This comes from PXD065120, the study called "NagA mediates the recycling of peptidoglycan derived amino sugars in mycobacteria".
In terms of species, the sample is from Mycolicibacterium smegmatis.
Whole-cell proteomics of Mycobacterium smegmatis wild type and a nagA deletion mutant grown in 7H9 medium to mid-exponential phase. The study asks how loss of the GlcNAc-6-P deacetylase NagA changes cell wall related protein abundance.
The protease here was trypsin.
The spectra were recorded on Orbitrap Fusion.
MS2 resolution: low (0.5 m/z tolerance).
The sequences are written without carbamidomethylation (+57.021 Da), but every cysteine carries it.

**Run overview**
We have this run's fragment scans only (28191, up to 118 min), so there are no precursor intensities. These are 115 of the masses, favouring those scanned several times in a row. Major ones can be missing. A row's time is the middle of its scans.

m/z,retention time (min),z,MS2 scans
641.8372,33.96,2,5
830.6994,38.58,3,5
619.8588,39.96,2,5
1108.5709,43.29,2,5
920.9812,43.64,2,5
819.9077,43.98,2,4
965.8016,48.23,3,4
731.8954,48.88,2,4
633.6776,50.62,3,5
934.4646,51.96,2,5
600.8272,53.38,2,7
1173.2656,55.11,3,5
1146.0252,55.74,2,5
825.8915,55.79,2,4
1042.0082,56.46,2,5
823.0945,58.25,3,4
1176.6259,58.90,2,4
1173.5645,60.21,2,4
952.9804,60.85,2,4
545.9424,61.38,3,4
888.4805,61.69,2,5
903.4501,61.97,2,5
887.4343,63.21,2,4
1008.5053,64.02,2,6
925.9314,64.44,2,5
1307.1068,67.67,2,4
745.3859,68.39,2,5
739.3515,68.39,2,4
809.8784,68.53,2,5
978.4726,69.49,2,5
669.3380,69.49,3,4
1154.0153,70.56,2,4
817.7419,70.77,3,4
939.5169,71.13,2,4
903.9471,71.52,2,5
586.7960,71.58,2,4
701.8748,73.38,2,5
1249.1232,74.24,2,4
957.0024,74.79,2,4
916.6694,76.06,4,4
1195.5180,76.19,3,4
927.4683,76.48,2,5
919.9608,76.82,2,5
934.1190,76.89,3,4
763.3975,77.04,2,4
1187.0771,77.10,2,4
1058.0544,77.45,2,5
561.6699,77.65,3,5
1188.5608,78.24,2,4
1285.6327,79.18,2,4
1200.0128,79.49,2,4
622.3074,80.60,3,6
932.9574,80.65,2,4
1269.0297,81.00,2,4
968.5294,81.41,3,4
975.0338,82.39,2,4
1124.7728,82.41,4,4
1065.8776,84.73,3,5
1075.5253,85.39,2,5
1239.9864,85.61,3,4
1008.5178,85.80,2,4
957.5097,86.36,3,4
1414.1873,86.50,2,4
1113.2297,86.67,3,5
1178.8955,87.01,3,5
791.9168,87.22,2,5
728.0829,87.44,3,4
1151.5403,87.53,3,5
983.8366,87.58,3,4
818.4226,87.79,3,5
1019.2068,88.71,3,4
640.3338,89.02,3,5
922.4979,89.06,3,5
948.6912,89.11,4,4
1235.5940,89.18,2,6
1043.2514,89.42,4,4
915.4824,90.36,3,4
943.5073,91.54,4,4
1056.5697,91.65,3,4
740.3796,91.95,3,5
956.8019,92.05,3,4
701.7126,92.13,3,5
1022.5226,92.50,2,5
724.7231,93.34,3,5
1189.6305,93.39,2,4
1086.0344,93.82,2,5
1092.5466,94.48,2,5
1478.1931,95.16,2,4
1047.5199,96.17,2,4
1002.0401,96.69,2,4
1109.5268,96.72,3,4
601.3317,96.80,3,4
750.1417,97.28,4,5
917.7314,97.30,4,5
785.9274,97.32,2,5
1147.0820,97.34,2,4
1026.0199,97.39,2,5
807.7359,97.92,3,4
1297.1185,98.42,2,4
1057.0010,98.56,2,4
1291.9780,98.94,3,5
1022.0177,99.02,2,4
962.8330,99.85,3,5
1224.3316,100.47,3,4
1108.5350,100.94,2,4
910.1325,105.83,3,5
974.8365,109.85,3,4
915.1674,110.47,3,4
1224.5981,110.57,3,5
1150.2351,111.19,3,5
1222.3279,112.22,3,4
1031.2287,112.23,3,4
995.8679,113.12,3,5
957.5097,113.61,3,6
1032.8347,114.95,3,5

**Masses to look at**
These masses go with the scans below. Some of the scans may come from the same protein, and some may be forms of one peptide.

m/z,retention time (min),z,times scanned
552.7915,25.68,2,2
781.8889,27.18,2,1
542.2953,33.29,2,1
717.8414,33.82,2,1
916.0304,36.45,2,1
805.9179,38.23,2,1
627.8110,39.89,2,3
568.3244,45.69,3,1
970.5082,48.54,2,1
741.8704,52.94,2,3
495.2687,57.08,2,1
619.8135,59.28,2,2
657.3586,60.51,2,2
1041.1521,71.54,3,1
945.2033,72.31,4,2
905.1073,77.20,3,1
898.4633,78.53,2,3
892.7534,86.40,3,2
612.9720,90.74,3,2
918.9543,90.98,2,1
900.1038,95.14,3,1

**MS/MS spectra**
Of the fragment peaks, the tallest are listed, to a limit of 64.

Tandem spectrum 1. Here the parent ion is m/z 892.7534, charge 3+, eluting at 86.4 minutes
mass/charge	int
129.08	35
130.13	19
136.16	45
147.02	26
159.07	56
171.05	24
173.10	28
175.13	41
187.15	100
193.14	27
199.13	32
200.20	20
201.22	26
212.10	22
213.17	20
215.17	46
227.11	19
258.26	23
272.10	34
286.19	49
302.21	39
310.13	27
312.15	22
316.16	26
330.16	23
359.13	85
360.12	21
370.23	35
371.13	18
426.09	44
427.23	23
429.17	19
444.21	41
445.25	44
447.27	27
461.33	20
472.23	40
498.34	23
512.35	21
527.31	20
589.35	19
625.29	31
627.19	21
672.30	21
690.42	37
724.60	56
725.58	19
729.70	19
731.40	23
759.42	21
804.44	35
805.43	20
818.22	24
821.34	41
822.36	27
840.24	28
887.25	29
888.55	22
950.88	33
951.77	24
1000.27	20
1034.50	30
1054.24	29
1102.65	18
Peak assignments:
129.08	y1-18
136.16	imm Y
147.02	y1
159.07	a2
187.15	b2
302.21	b3
310.13	y2
359.13	b4
360.12	b4 13C
447.27	y3
472.23	b5
672.30	b7
690.42	y5
724.60	y13^2
821.34	y6
822.36	y6 13C
1034.50	y8
Top candidate: DADGIVTLTLDDPTGSANVMNEHYK 99%
From: 3-hydroxyacyl-CoA dehydrogenase (MSMEG_5720, A0R465)

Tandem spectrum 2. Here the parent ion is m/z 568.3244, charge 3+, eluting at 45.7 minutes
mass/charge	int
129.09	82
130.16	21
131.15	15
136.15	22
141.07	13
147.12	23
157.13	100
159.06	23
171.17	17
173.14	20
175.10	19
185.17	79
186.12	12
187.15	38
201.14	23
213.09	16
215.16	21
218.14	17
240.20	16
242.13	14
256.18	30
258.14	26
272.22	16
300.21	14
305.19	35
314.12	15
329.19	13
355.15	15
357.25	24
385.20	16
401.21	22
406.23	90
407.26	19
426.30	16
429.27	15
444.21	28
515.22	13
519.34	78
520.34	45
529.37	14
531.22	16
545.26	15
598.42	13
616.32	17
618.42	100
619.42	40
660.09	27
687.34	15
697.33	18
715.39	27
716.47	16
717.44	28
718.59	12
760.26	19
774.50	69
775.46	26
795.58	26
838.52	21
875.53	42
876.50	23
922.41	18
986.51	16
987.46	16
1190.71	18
Peak assignments:
129.09	y1-18
147.12	y1
157.13	a2
185.17	b2
201.14	y2-17
218.14	y2
256.18	b3
305.19	y3
357.25	a4
385.20	b4
406.23	y4
407.26	y4 13C
519.34	y5
529.37	y11-18^2
618.42	y6
619.42	y6 13C
660.09	y13^2
687.34	a7
697.33	b7-18
715.39	b7
716.47	b7 13C
717.44	y7
718.59	y7 13C
760.26	y15^2
774.50	y8
775.46	y8 13C
795.58	y16^2
875.53	y9
876.50	y9 13C
986.51	b10
1190.71	y12
Top candidate: LAAEKDSITGVVITSAK 99%
From: 3-hydroxyacyl-CoA dehydrogenase (MSMEG_5720, A0R465)

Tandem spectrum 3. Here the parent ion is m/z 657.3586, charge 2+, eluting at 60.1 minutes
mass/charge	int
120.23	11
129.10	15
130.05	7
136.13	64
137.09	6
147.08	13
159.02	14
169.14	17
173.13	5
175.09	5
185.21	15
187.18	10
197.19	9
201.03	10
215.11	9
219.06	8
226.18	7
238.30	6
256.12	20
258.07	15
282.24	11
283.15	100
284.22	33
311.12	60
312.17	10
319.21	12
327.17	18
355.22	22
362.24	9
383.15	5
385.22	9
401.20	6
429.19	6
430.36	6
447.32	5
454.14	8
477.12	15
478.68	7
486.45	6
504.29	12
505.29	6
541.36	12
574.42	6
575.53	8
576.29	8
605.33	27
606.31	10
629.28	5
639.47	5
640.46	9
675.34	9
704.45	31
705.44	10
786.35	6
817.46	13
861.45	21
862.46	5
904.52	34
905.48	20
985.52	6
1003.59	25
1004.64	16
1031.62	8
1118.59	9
Peak assignments:
120.23	imm F
129.10	y1-18
147.08	y1
283.15	a2
311.12	b2
319.21	y3
429.19	y4-18
447.32	y4
504.29	y5
505.29	y5 13C
576.29	y11^2
605.33	y6
606.31	y6 13C
704.45	y7
705.44	y7 13C
817.46	y8
904.52	y9
905.48	y9 13C
985.52	y10-18
1003.59	y10
1004.64	y10 13C
Top candidate: YFVSLVTGQTAK 99%
From: 3-hydroxyacyl-CoA dehydrogenase (MSMEG_5720, A0R465)

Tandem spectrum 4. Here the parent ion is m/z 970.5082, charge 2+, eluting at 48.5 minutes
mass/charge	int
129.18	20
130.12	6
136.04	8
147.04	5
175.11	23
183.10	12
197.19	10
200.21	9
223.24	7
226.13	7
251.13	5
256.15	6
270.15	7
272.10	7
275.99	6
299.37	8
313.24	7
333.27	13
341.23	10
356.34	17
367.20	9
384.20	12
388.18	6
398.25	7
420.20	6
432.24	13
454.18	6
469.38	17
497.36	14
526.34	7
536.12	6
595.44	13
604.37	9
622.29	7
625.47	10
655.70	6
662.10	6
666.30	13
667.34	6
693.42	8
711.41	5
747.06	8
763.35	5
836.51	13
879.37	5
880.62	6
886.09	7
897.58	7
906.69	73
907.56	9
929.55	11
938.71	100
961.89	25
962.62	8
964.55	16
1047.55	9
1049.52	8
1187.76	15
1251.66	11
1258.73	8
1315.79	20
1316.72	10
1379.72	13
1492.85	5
Peak assignments:
136.04	imm Y
175.11	y1
200.21	a2
333.27	y3
356.34	a4
367.20	b4-17
384.20	b4
432.24	y4
469.38	a5
497.36	b5
526.34	a6
595.44	y5
625.47	b7
666.30	y6
667.34	y6 13C
836.51	y8
897.58	y19-18^2
906.69	y19^2
907.56	y9
964.55	y10
1258.73	y12
1315.79	y13
1316.72	y13 13C
Top candidate: KVGVLGAGM[+15.9949]M[+15.9949]GAGIAYVSAR 99%
From: 3-hydroxyacyl-CoA dehydrogenase (MSMEG_5720, A0R465)

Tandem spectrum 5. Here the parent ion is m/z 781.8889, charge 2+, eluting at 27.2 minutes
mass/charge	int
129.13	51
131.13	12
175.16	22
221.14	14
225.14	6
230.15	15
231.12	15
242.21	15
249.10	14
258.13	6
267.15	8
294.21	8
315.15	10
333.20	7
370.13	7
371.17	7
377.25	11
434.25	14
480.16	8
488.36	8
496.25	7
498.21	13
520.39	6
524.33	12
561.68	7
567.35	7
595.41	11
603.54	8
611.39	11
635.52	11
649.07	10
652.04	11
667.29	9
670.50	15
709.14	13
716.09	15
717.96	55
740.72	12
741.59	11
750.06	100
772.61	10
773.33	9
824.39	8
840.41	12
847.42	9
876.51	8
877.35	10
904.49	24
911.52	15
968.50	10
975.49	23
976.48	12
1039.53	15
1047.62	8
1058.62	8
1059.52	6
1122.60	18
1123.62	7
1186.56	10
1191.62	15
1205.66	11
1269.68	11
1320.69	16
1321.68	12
Peak assignments:
129.13	y1-18
230.15	b2
294.21	y2
377.25	b3
480.16	y4-18
496.25	a4
498.21	y4
520.39	y10^2
524.33	b4
567.35	a5
595.41	b5
635.52	b12^2 or b6-17
667.29	y12^2
717.96	y13^2
824.39	b8
911.52	y8
968.50	y9
1039.53	y10
1047.62	b10-18
1122.60	b11
1123.62	b11 13C
1186.56	y11
1269.68	b12
Top candidate: KTFFAGGDLKGM[+15.9949]M[+15.9949]K 98%
From: 3-hydroxyacyl-CoA dehydrogenase (MSMEG_5720, A0R465)

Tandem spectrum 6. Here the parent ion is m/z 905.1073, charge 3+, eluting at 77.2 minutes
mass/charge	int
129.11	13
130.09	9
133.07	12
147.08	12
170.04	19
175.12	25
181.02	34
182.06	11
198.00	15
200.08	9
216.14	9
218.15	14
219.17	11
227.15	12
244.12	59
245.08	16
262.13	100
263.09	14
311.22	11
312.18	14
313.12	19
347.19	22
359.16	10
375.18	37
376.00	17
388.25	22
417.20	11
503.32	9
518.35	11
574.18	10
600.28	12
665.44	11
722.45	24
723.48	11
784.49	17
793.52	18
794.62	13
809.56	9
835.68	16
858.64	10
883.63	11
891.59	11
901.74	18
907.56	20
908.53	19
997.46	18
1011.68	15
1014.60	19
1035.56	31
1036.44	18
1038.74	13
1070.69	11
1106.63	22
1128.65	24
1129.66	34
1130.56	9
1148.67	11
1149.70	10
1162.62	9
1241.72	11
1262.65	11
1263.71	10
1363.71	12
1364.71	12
Peak assignments:
129.11	y1-18
147.08	y1
218.15	y2
244.12	b2-18
262.13	b2
347.19	a3
375.18	b3
388.25	y4
503.32	y5
574.18	b5
600.28	y6
784.49	b13-18^2
793.52	b13^2
809.56	y16^2
907.56	b16^2
997.46	y19^2 or y11-17
1014.60	y11
1070.69	y20^2
1128.65	y12
1241.72	y13
Top candidate: NM[+15.9949]IQAFFLDM[+15.9949]QTINGGGSRPDGIAK 99%
From: 3-hydroxyacyl-CoA dehydrogenase (MSMEG_5720, A0R465)

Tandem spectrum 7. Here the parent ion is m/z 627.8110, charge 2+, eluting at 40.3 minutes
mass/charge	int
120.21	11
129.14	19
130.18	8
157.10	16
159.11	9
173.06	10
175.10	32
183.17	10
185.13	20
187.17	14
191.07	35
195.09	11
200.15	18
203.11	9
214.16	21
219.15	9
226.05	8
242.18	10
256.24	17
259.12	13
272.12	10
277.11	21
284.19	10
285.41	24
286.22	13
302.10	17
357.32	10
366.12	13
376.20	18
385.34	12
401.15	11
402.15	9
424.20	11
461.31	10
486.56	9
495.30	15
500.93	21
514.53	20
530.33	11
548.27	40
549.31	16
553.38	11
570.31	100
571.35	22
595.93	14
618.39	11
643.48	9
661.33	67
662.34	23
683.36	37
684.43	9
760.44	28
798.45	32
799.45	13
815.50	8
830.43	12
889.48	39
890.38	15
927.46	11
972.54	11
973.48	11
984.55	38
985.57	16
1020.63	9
Peak assignments:
120.21	imm F
157.10	y1-18
175.10	y1
191.07	a2
219.15	b2
259.12	y2-17
366.12	b3
461.31	y4
495.30	b4
548.27	y5
549.31	y5 13C
661.33	y6
662.34	y6 13C
760.44	y7
889.48	y8
890.38	y8 13C
Top candidate: AFM[+15.9949]EVLSQGTR 99%
From: 3-hydroxyacyl-CoA dehydrogenase (MSMEG_5720, A0R465)

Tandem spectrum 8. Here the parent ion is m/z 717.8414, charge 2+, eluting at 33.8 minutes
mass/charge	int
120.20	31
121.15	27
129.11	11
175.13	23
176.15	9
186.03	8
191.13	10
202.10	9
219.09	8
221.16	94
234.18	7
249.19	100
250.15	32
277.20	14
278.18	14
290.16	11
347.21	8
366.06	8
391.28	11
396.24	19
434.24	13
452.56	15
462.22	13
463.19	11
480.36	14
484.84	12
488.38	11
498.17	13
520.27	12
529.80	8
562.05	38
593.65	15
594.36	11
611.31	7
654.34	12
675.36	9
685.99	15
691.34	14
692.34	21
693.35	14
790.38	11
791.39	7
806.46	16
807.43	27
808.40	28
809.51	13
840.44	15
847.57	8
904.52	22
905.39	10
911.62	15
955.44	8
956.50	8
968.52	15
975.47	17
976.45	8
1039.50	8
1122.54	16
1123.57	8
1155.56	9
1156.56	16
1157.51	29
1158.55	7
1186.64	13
Against scan 5, the neutral mass is about 128.10 Da lighter. The peaks in common include that scan's y4, y8, y9, y10, y10^2 and y11. Shifted by that mass: scan 5's b3 to 249.19 (b2 here), b4 to 396.24 (b3 here).
Peak assignments:
120.20	imm F
129.11	y1-18
221.16	a2
249.19	b2
277.20	y2-17
396.24	b3
484.84	y9^2
498.17	y4
520.27	y10^2
911.62	y8
968.52	y9
1039.50	y10
1186.64	y11
Top candidate: TFFAGGDLKGM[+15.9949]M[+15.9949]K 99%
From: 3-hydroxyacyl-CoA dehydrogenase (MSMEG_5720, A0R465)

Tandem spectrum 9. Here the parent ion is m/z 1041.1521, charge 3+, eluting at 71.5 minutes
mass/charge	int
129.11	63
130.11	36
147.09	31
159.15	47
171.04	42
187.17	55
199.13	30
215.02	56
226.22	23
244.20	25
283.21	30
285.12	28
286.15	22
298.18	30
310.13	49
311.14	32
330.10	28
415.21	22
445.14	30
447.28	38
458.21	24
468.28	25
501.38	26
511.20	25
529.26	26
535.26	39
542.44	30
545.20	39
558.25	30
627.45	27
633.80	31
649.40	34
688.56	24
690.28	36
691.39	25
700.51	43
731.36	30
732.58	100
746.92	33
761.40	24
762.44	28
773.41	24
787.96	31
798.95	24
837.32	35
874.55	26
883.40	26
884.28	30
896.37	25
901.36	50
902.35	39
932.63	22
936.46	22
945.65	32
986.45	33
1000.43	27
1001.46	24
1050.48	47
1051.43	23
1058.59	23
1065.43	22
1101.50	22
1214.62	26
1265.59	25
Relative to scan 1, the neutral mass is about 445.20 Da heavier. The peaks in common include that scan's y1, y2, y3 and y5.
Peak assignments:
129.11	y1-18
147.09	y1
159.15	imm W
310.13	y2
447.28	y3
545.20	b4
558.25	y4-18
690.28	y5
731.36	b6
837.32	y6
883.40	b8-18
901.36	b8
936.46	y7
1000.43	b9
1050.48	y8
1051.43	y8 13C
1101.50	b10
1214.62	b11
1265.59	y11
Top candidate: WDKDADGIVTLTLDDPTGSANVM[+15.9949]NEHYK 99%
From: 3-hydroxyacyl-CoA dehydrogenase (MSMEG_5720, A0R465)

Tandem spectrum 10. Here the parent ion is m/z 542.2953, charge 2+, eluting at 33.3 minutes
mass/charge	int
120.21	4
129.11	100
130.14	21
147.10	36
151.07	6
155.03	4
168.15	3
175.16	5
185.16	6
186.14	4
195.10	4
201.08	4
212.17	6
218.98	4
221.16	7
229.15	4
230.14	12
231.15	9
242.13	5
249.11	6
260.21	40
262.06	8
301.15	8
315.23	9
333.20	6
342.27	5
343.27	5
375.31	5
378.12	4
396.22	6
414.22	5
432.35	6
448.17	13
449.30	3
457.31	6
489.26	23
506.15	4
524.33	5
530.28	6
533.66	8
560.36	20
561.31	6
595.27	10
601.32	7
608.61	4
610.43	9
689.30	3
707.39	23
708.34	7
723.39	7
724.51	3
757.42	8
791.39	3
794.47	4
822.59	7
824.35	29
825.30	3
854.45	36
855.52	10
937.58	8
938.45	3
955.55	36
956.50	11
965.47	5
Compared with scan 5, this peptide measures about 479.19 Da lighter. Shared peaks include that scan's b2, b4, b5 and b8. Moved by the same mass: scan 5's y8 to 432.35 (y4 here), y9 to 489.26 (y5 here), y10 to 560.36 (y6 here), y11 to 707.39 (y7 here).
Peak assignments:
120.21	imm F
129.11	y1-18
147.10	y1
212.17	b2-18
230.14	b2
242.13	y2-18
260.21	y2
375.31	y3
414.22	y4-18
432.35	y4
489.26	y5
524.33	b4
560.36	y6
561.31	y6 13C
595.27	b5
689.30	y7-18
707.39	y7
708.34	y7 13C
824.35	b8
825.30	b8 13C
854.45	y8
855.52	y8 13C
937.58	b9
955.55	y9
956.50	y9 13C
Top candidate: KTFFAGGDLK 99%
From: 3-hydroxyacyl-CoA dehydrogenase (MSMEG_5720, A0R465)

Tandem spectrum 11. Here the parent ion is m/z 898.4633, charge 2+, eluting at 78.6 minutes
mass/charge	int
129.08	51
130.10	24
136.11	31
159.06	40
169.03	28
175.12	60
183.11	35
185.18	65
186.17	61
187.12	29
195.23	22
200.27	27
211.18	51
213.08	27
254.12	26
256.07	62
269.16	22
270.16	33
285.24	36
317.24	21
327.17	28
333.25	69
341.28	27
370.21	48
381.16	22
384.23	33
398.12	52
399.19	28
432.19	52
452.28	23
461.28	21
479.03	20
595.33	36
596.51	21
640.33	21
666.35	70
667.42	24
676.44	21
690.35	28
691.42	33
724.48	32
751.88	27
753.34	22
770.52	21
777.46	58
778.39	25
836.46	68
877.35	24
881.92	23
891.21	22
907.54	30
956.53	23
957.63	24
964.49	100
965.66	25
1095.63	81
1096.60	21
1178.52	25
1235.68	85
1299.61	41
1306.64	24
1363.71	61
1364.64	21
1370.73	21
Relative to scan 4, the neutral mass is about 144.09 Da lighter. Shared peaks include that scan's y1, y3, y4, y5, y6, y8, y9 and y10.
Peak assignments:
129.08	a2
136.11	imm Y
175.12	y1
256.07	b3
333.25	y3
341.28	a4
432.19	y4
595.33	y5
666.35	y6
667.42	y6 13C
836.46	y8
907.54	y9
964.49	y10
965.66	y10 13C
1095.63	y11
1096.60	y11 13C
1299.61	y13
1370.73	y14
Top candidate: VGVLGAGM[+15.9949]MGAGIAYVSAR 75%; or VGVLGAGMM[+15.9949]GAGIAYVSAR 25%
These differ only in where the modification sits.
From: 3-hydroxyacyl-CoA dehydrogenase (MSMEG_5720, A0R465)

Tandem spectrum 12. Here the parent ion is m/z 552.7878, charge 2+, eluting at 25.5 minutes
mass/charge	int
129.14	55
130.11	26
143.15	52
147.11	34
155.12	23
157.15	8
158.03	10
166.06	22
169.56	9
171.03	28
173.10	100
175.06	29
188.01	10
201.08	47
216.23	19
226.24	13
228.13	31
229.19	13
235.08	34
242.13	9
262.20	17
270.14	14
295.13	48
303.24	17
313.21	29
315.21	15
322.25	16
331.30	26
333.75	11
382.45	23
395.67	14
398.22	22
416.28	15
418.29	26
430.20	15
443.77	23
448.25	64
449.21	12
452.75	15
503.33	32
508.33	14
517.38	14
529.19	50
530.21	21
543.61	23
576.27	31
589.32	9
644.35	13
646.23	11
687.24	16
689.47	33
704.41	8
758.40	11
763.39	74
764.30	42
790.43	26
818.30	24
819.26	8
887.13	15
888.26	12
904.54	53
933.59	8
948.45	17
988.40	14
Peak assignments:
129.14	y1-18
147.11	y1
173.10	a2
201.08	b2
262.20	y2
315.21	b3
398.22	b4-18
416.28	b4
430.20	y3-18
448.25	y3
449.21	y3 13C
452.75	y7^2
517.38	y8^2
529.19	b5
530.21	b5 13C
576.27	y4
689.47	y5
790.43	y6
904.54	y7
Top candidate: AENTIKWDK 99%
From: 3-hydroxyacyl-CoA dehydrogenase (MSMEG_5720, A0R465)

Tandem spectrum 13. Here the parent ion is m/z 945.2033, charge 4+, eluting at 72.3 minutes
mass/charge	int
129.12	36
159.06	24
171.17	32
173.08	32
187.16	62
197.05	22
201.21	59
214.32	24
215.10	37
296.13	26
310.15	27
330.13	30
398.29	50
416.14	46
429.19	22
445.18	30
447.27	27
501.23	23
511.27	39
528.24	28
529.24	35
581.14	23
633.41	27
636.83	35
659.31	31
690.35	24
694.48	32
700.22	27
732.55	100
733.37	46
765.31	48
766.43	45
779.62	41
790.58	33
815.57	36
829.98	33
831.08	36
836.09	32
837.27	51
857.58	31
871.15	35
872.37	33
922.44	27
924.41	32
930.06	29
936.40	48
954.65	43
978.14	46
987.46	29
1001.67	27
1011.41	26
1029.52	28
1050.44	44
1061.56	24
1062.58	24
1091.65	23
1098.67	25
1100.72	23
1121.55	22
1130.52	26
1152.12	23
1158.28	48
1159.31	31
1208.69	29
Relative to scan 9, this peptide measures about 656.35 Da heavier. Recurring here: that scan's y2, y3, y5, y6, y7 and y8.
Peak assignments:
129.12	y1-18
159.06	imm W
173.08	a2
201.21	b2
310.15	y2
416.14	b4
429.19	y3-18
447.27	y3
501.23	a5
511.27	b5-18
529.24	b5
633.41	y11^2
636.83	b11^2 or y17^3
690.35	y5
694.48	b12^2
732.55	y13^2
779.62	b14^2
836.09	y23^3
837.27	y6
857.58	b24^3
936.40	y7
954.65	y17^2
1011.41	y18^2
1050.44	y8
1061.56	y19^2
1091.65	b20-18^2
1100.72	b20^2
1121.55	y9
1158.28	b21^2
1208.69	y10
Top candidate: AENTIKWDKDADGIVTLTLDDPTGSANVM[+15.9949]NEHYK 99%
From: 3-hydroxyacyl-CoA dehydrogenase (MSMEG_5720, A0R465)

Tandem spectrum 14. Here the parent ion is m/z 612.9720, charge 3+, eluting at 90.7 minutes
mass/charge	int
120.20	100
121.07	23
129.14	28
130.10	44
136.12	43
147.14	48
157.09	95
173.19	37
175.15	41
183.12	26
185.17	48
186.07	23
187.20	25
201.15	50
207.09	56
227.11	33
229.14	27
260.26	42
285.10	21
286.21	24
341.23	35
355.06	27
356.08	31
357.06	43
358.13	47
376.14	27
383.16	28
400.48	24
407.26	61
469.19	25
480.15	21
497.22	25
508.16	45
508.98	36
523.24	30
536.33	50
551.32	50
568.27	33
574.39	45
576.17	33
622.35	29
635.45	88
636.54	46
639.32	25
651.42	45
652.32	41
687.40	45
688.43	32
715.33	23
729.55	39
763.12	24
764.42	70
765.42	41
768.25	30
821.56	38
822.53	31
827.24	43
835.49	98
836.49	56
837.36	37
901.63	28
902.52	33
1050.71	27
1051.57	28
Peak assignments:
120.20	imm F
129.14	a2 or y1-18
147.14	y1
157.09	b2
260.26	y2
383.16	b4
407.26	y3
480.15	b5-17
497.22	b5
536.33	y4
568.27	b6
622.35	b7-17
635.45	y5 or y11^2
639.32	b7
651.42	b13^2
764.42	y6
765.42	y6 13C
835.49	y7
836.49	y7 13C
1051.57	y9-18
Top candidate: VGPENAAESFAEVEFIK 99%
From: 3-hydroxyacyl-CoA dehydrogenase (MSMEG_5720, A0R465)

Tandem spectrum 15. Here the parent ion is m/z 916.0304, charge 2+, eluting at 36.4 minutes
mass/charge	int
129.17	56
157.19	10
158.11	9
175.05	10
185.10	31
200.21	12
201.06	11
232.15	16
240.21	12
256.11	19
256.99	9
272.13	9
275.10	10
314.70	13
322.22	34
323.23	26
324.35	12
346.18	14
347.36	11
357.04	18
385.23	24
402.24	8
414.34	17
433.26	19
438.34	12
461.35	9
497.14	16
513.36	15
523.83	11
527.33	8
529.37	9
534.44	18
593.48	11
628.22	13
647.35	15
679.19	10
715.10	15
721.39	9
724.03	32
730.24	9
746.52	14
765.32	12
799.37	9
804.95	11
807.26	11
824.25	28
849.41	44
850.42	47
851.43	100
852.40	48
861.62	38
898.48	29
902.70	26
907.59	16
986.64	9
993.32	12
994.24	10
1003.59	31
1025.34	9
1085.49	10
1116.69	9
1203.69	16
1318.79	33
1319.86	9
Against scan 2, this peptide measures about 128.09 Da heavier. Recurring here: scan 2's b2, b3 and b4. Moved by the same mass: that scan's y1 to 275.10 (y2 here), y2 to 346.18 (y3 here), y3 to 433.26 (y4 here), y5 to 647.35 (y6 here), y6 to 746.52 (y7 here).
Peak assignments:
129.17	y1-18
157.19	a2
185.10	b2
256.11	b3
275.10	y2
346.18	y3
385.23	b4
433.26	y4
513.36	b5
628.22	b6
647.35	y6
724.03	y14^2
746.52	y7
824.25	y16^2
850.42	y17-18^2
902.70	y9
986.64	b10 or y10-17
1003.59	y10
1085.49	b11
1116.69	y11
1203.69	y12
1318.79	y13
1319.86	y13 13C
Top candidate: LAAEKDSITGVVITSAKK 99%
From: 3-hydroxyacyl-CoA dehydrogenase (MSMEG_5720, A0R465)

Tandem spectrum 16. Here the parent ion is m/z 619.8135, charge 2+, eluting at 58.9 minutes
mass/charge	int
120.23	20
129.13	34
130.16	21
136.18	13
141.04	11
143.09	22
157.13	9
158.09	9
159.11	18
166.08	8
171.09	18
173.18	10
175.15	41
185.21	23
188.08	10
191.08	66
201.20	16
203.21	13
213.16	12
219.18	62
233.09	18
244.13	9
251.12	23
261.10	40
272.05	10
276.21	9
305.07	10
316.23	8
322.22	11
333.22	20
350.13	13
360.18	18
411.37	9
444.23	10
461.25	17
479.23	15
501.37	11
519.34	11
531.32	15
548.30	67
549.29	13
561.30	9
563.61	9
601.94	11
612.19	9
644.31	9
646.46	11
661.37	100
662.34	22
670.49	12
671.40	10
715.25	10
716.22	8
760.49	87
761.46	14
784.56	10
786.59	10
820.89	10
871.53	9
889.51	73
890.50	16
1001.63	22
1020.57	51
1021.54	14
Compared with scan 7, this peptide measures about 16.00 Da lighter. Shared peaks include that scan's b2, y1, y5, y6, y7 and y8. Shifted by that mass: scan 7's b3 to 350.13, b4 to 479.23.
Peak assignments:
120.23	imm F
157.13	y1-18
158.09	y1-17
175.15	y1
191.08	a2
201.20	b2-18
219.18	b2
276.21	y2
316.23	y3-17
322.22	a3
333.22	y3
350.13	b3
444.23	y4-17
461.25	y4 or b4-18
479.23	b4
531.32	y5-17
548.30	y5
549.29	y5 13C
644.31	y6-17
661.37	y6
662.34	y6 13C
760.49	y7
761.46	y7 13C
871.53	y8-18
889.51	y8
890.50	y8 13C
1020.57	y9
1021.54	y9 13C
Top candidate: AFMEVLSQGTR 99%
From: 3-hydroxyacyl-CoA dehydrogenase (MSMEG_5720, A0R465)

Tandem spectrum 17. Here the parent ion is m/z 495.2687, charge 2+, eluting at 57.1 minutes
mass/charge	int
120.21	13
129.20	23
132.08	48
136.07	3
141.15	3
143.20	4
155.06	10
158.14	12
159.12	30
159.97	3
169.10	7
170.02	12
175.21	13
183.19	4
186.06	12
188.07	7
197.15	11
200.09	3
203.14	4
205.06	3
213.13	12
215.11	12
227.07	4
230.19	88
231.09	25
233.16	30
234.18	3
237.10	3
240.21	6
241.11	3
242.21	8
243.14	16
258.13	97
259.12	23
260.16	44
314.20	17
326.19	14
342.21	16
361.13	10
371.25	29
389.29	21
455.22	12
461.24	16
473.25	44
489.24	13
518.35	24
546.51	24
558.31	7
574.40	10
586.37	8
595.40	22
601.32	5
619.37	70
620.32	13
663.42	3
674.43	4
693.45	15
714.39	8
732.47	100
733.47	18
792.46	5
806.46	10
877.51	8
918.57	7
Peak assignments:
129.20	y1-18
159.12	imm W
230.19	a2
240.21	b2-18
242.21	y2-18
258.13	b2
260.16	y2
371.25	b3
389.29	y3
518.35	y4
619.37	y5
620.32	y5 13C
714.39	y6-18
732.47	y6
733.47	y6 13C
918.57	y7
Top candidate: AWITEELK 99%
From: 3-hydroxyacyl-CoA dehydrogenase (MSMEG_5720, A0R465)

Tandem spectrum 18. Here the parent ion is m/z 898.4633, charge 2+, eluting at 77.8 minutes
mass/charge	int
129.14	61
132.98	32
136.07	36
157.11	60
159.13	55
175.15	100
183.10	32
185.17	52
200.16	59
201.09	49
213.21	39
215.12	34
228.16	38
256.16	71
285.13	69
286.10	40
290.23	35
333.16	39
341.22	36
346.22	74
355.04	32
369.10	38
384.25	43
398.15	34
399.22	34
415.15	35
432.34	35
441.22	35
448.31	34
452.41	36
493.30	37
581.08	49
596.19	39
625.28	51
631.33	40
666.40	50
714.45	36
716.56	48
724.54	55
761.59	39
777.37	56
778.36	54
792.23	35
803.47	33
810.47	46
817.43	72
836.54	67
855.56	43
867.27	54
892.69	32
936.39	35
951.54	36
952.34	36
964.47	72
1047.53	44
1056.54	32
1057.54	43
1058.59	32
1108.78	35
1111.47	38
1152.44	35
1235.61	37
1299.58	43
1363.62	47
Against scan 4, the neutral mass is about 144.09 Da lighter. Recurring here: that scan's y1, y3, y4, y6, y8 and y10.
Peak assignments:
129.14	a2
136.07	imm Y
157.11	b2
175.15	y1
228.16	a3 or y2-18
256.16	b3
333.16	y3
432.34	y4
666.40	y6
714.45	y15^2
836.54	y8
964.47	y10
1111.47	y11
1299.58	y13
Top candidate: VGVLGAGMM[+15.9949]GAGIAYVSAR 85%; or VGVLGAGM[+15.9949]MGAGIAYVSAR 10%
These differ only in where the modification sits.
From: 3-hydroxyacyl-CoA dehydrogenase (MSMEG_5720, A0R465)

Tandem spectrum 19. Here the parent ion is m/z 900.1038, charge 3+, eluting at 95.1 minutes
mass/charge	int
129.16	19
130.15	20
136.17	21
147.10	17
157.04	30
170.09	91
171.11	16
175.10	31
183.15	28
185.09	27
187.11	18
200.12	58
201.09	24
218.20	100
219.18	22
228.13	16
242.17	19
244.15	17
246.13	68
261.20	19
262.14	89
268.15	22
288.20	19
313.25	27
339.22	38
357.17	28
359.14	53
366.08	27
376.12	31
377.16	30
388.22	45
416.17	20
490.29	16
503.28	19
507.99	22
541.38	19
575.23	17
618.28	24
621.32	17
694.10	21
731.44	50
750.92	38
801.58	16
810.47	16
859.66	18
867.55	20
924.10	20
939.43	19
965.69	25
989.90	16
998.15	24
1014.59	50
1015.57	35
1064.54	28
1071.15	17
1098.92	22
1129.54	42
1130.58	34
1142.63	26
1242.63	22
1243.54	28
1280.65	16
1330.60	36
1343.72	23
Compared with scan 6, this peptide measures about 15.01 Da lighter. Shared peaks include scan 6's y1, y2, y4, y5, y11 and y20^2.
Peak assignments:
129.16	y1-18
147.10	y1
200.12	y2-18
218.20	y2
228.13	b2-18
246.13	b2
313.25	y3-18
359.14	b3
388.22	y4
503.28	y5
507.99	y11^2
867.55	y17^2
924.10	y18^2
939.43	y10-18
1014.59	y11
1015.57	y11 13C
1071.15	y20^2
1098.92	b20^2
1129.54	y12
1130.58	y12 13C
1242.63	y13
1343.72	y14
Top candidate: NMIQAFFLDM[+15.9949]QTIN[+0.9840]GGGSRPDGIAK 95%
From: 3-hydroxyacyl-CoA dehydrogenase (MSMEG_5720, A0R465)

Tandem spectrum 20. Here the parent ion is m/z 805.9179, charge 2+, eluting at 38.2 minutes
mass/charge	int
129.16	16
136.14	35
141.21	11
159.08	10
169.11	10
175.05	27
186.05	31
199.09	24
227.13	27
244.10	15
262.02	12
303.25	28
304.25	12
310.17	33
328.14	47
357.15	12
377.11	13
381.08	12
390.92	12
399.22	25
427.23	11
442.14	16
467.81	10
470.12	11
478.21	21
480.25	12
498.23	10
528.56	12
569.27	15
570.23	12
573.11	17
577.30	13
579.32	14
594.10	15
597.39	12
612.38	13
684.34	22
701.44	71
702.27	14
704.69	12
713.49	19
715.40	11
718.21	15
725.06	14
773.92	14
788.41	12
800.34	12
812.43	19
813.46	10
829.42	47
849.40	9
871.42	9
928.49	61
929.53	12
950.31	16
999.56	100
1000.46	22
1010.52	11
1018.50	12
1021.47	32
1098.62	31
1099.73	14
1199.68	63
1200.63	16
Peak assignments:
129.16	y1-18
159.08	imm W
169.11	b2-17
186.05	b2
303.25	y2
612.38	b6
684.34	y5-17
701.44	y5
702.27	y5 13C
713.49	y12^2
812.43	y6-17
813.46	y6-17 13C
829.42	y6
928.49	y7
929.53	y7 13C
999.56	y8
1000.46	y8 13C
1098.62	y9
1099.73	y9 13C
1199.68	y10
1200.63	y10 13C
Top candidate: ANPETVAVQPWDRK 99%
From: 3-hydroxyacyl-CoA dehydrogenase (MSMEG_5720, A0R465)

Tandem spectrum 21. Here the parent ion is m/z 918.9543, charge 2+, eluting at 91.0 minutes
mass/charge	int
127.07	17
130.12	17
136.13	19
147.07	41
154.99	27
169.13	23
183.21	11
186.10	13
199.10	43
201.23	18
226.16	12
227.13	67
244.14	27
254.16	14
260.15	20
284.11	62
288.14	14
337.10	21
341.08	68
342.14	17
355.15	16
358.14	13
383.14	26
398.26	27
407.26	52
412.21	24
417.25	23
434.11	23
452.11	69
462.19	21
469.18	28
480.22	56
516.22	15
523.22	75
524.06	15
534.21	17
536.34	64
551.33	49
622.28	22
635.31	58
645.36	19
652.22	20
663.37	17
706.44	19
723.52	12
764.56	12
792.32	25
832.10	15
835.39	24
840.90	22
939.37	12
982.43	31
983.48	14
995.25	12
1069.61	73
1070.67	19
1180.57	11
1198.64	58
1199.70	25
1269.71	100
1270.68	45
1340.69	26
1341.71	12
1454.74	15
Same neutral mass as scan 14, at another charge and at about the same time. Recurring here: scan 14's b4, y1, y2, y3, y4, y6 and y7.
Peak assignments:
130.12	y1-17
147.07	y1
226.16	a3
254.16	b3
260.15	y2
355.15	a4
383.14	b4
407.26	y3
469.18	a5
480.22	b5-17
536.34	y4
551.33	b6-17
622.28	b7-17
635.31	y5
764.56	y6
792.32	y14^2
832.10	y15-18^2
835.39	y7
840.90	y15^2
982.43	y8
983.48	y8 13C
1069.61	y9
1070.67	y9 13C
1180.57	y10-18
1198.64	y10
1199.70	y10 13C
1269.71	y11
1270.68	y11 13C
1340.69	y12
1341.71	y12 13C
1454.74	y13
Top candidate: VGPENAAESFAEVEFIK 99%
From: 3-hydroxyacyl-CoA dehydrogenase (MSMEG_5720, A0R465)

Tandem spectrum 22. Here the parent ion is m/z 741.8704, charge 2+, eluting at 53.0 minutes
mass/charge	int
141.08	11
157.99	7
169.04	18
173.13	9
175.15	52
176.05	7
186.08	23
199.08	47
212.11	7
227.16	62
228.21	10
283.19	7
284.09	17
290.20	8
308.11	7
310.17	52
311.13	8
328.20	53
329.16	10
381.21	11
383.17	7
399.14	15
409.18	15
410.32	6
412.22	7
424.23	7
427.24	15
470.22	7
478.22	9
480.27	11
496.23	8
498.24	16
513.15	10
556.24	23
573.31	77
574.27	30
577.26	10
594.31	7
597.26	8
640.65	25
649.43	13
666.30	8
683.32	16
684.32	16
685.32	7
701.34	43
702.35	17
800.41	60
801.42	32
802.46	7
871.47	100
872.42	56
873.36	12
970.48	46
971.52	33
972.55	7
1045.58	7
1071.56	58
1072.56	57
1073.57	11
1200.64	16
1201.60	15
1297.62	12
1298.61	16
Compared with scan 20, the neutral mass is about 128.10 Da lighter. Shared peaks include that scan's b2. Moved by the same mass: scan 20's y2 to 175.15 (y1 here), y5 to 573.31 (y4 here), y6 to 701.34 (y5 here), y7 to 800.41 (y6 here), y8 to 871.47 (y7 here).
Peak assignments:
169.04	b2-17
175.15	y1
186.08	b2
283.19	b3
290.20	y2
412.22	b4
427.24	y7-18^2
496.23	b5-17
513.15	b5
556.24	y4-17
573.31	y4
574.27	y4 13C
594.31	b6-18
649.43	y11^2
666.30	b7-17
683.32	b7
684.32	y5-17
685.32	y5-17 13C
701.34	y5
702.35	y5 13C
800.41	y6
801.42	y6 13C
871.47	y7
872.42	y7 13C
970.48	y8
971.52	y8 13C
1071.56	y9
1200.64	y10
1201.60	y10 13C
1297.62	y11
Top candidate: ANPETVAVQPWDR 99%
From: 3-hydroxyacyl-CoA dehydrogenase (MSMEG_5720, A0R465)

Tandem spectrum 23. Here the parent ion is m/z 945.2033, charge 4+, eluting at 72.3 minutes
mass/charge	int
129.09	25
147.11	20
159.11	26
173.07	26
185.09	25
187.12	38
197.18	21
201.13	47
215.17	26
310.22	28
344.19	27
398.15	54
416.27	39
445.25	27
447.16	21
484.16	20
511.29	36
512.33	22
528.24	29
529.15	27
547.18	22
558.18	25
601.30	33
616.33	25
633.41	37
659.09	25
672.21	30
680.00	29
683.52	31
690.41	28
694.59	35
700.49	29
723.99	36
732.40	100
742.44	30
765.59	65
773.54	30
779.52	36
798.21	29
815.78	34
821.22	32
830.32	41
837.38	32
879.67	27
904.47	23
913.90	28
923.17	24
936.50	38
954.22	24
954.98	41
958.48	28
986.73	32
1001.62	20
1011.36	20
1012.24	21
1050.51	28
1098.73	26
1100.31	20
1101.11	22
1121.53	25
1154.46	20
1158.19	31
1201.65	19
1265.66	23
The same precursor as scan 13 and at about the same time. Recurring here: scan 13's y5, y6, y7, y8, y9, y11^2, y13^2 and y18^2.
Peak assignments:
129.09	y1-18
147.11	y1
159.11	imm W
173.07	a2
201.13	b2
310.22	y2
398.15	b4-18
416.27	b4
447.16	y3
511.29	b5-18
601.30	b10^2
633.41	y11^2
690.41	y5
694.59	b12^2
732.40	y13^2
779.52	b14^2
837.38	y6
879.67	b16^2
936.50	y7
958.48	b8
986.73	b18^2
1011.36	y18^2
1050.51	y8
1121.53	y9
1158.19	b21^2
1201.65	b10
1265.66	y11
Top candidate: AENTIKWDKDADGIVTLTLDDPTGSANVM[+15.9949]NEHYK 99%
From: 3-hydroxyacyl-CoA dehydrogenase (MSMEG_5720, A0R465)

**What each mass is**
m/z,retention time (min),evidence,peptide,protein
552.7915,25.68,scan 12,AENTIKWDK,3-hydroxyacyl-CoA dehydrogenase (A0R465)
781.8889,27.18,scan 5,KTFFAGGDLKGM[+15.9949]M[+15.9949]K,3-hydroxyacyl-CoA dehydrogenase (A0R465)
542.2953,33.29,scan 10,KTFFAGGDLK,3-hydroxyacyl-CoA dehydrogenase (A0R465)
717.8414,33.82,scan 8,TFFAGGDLKGM[+15.9949]M[+15.9949]K,3-hydroxyacyl-CoA dehydrogenase (A0R465)
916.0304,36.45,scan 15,LAAEKDSITGVVITSAKK,3-hydroxyacyl-CoA dehydrogenase (A0R465)
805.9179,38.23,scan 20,ANPETVAVQPWDRK,3-hydroxyacyl-CoA dehydrogenase (A0R465)
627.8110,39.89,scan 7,AFM[+15.9949]EVLSQGTR,3-hydroxyacyl-CoA dehydrogenase (A0R465)
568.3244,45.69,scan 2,LAAEKDSITGVVITSAK,3-hydroxyacyl-CoA dehydrogenase (A0R465)
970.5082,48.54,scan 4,KVGVLGAGM[+15.9949]M[+15.9949]GAGIAYVSAR,3-hydroxyacyl-CoA dehydrogenase (A0R465)
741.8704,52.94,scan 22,ANPETVAVQPWDR,3-hydroxyacyl-CoA dehydrogenase (A0R465)
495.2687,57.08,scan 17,AWITEELK,3-hydroxyacyl-CoA dehydrogenase (A0R465)
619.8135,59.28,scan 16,AFMEVLSQGTR,3-hydroxyacyl-CoA dehydrogenase (A0R465)
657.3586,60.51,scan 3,YFVSLVTGQTAK,3-hydroxyacyl-CoA dehydrogenase (A0R465)
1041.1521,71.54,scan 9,WDKDADGIVTLTLDDPTGSANVM[+15.9949]NEHYK,3-hydroxyacyl-CoA dehydrogenase (A0R465)
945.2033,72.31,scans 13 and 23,AENTIKWDKDADGIVTLTLDDPTGSANVM[+15.9949]NEHYK,3-hydroxyacyl-CoA dehydrogenase (A0R465)
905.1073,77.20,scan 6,NM[+15.9949]IQAFFLDM[+15.9949]QTINGGGSRPDGIAK,3-hydroxyacyl-CoA dehydrogenase (A0R465)
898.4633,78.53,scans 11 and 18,VGVLGAGMM[+15.9949]GAGIAYVSAR (site uncertain),3-hydroxyacyl-CoA dehydrogenase (A0R465)
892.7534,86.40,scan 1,DADGIVTLTLDDPTGSANVMNEHYK,3-hydroxyacyl-CoA dehydrogenase (A0R465)
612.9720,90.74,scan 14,VGPENAAESFAEVEFIK,3-hydroxyacyl-CoA dehydrogenase (A0R465)
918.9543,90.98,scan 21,VGPENAAESFAEVEFIK,3-hydroxyacyl-CoA dehydrogenase (A0R465)
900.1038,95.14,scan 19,NMIQAFFLDM[+15.9949]QTIN[+0.9840]GGGSRPDGIAK,3-hydroxyacyl-CoA dehydrogenase (A0R465)

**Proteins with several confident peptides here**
- Scans 1, 2, 3, 4, 5, 6, 7, 8, 9, 10, 11, 12, 13, 14, 15, 16, 17, 18, 19, 20, 21, 22 and 23: 18 peptides of 3-hydroxyacyl-CoA dehydrogenase (MSMEG_5720, A0R465). These scans cover residues 2-35, 45-92, 165-175, 203-224, 286-322 and 327-346 of its 720 residues.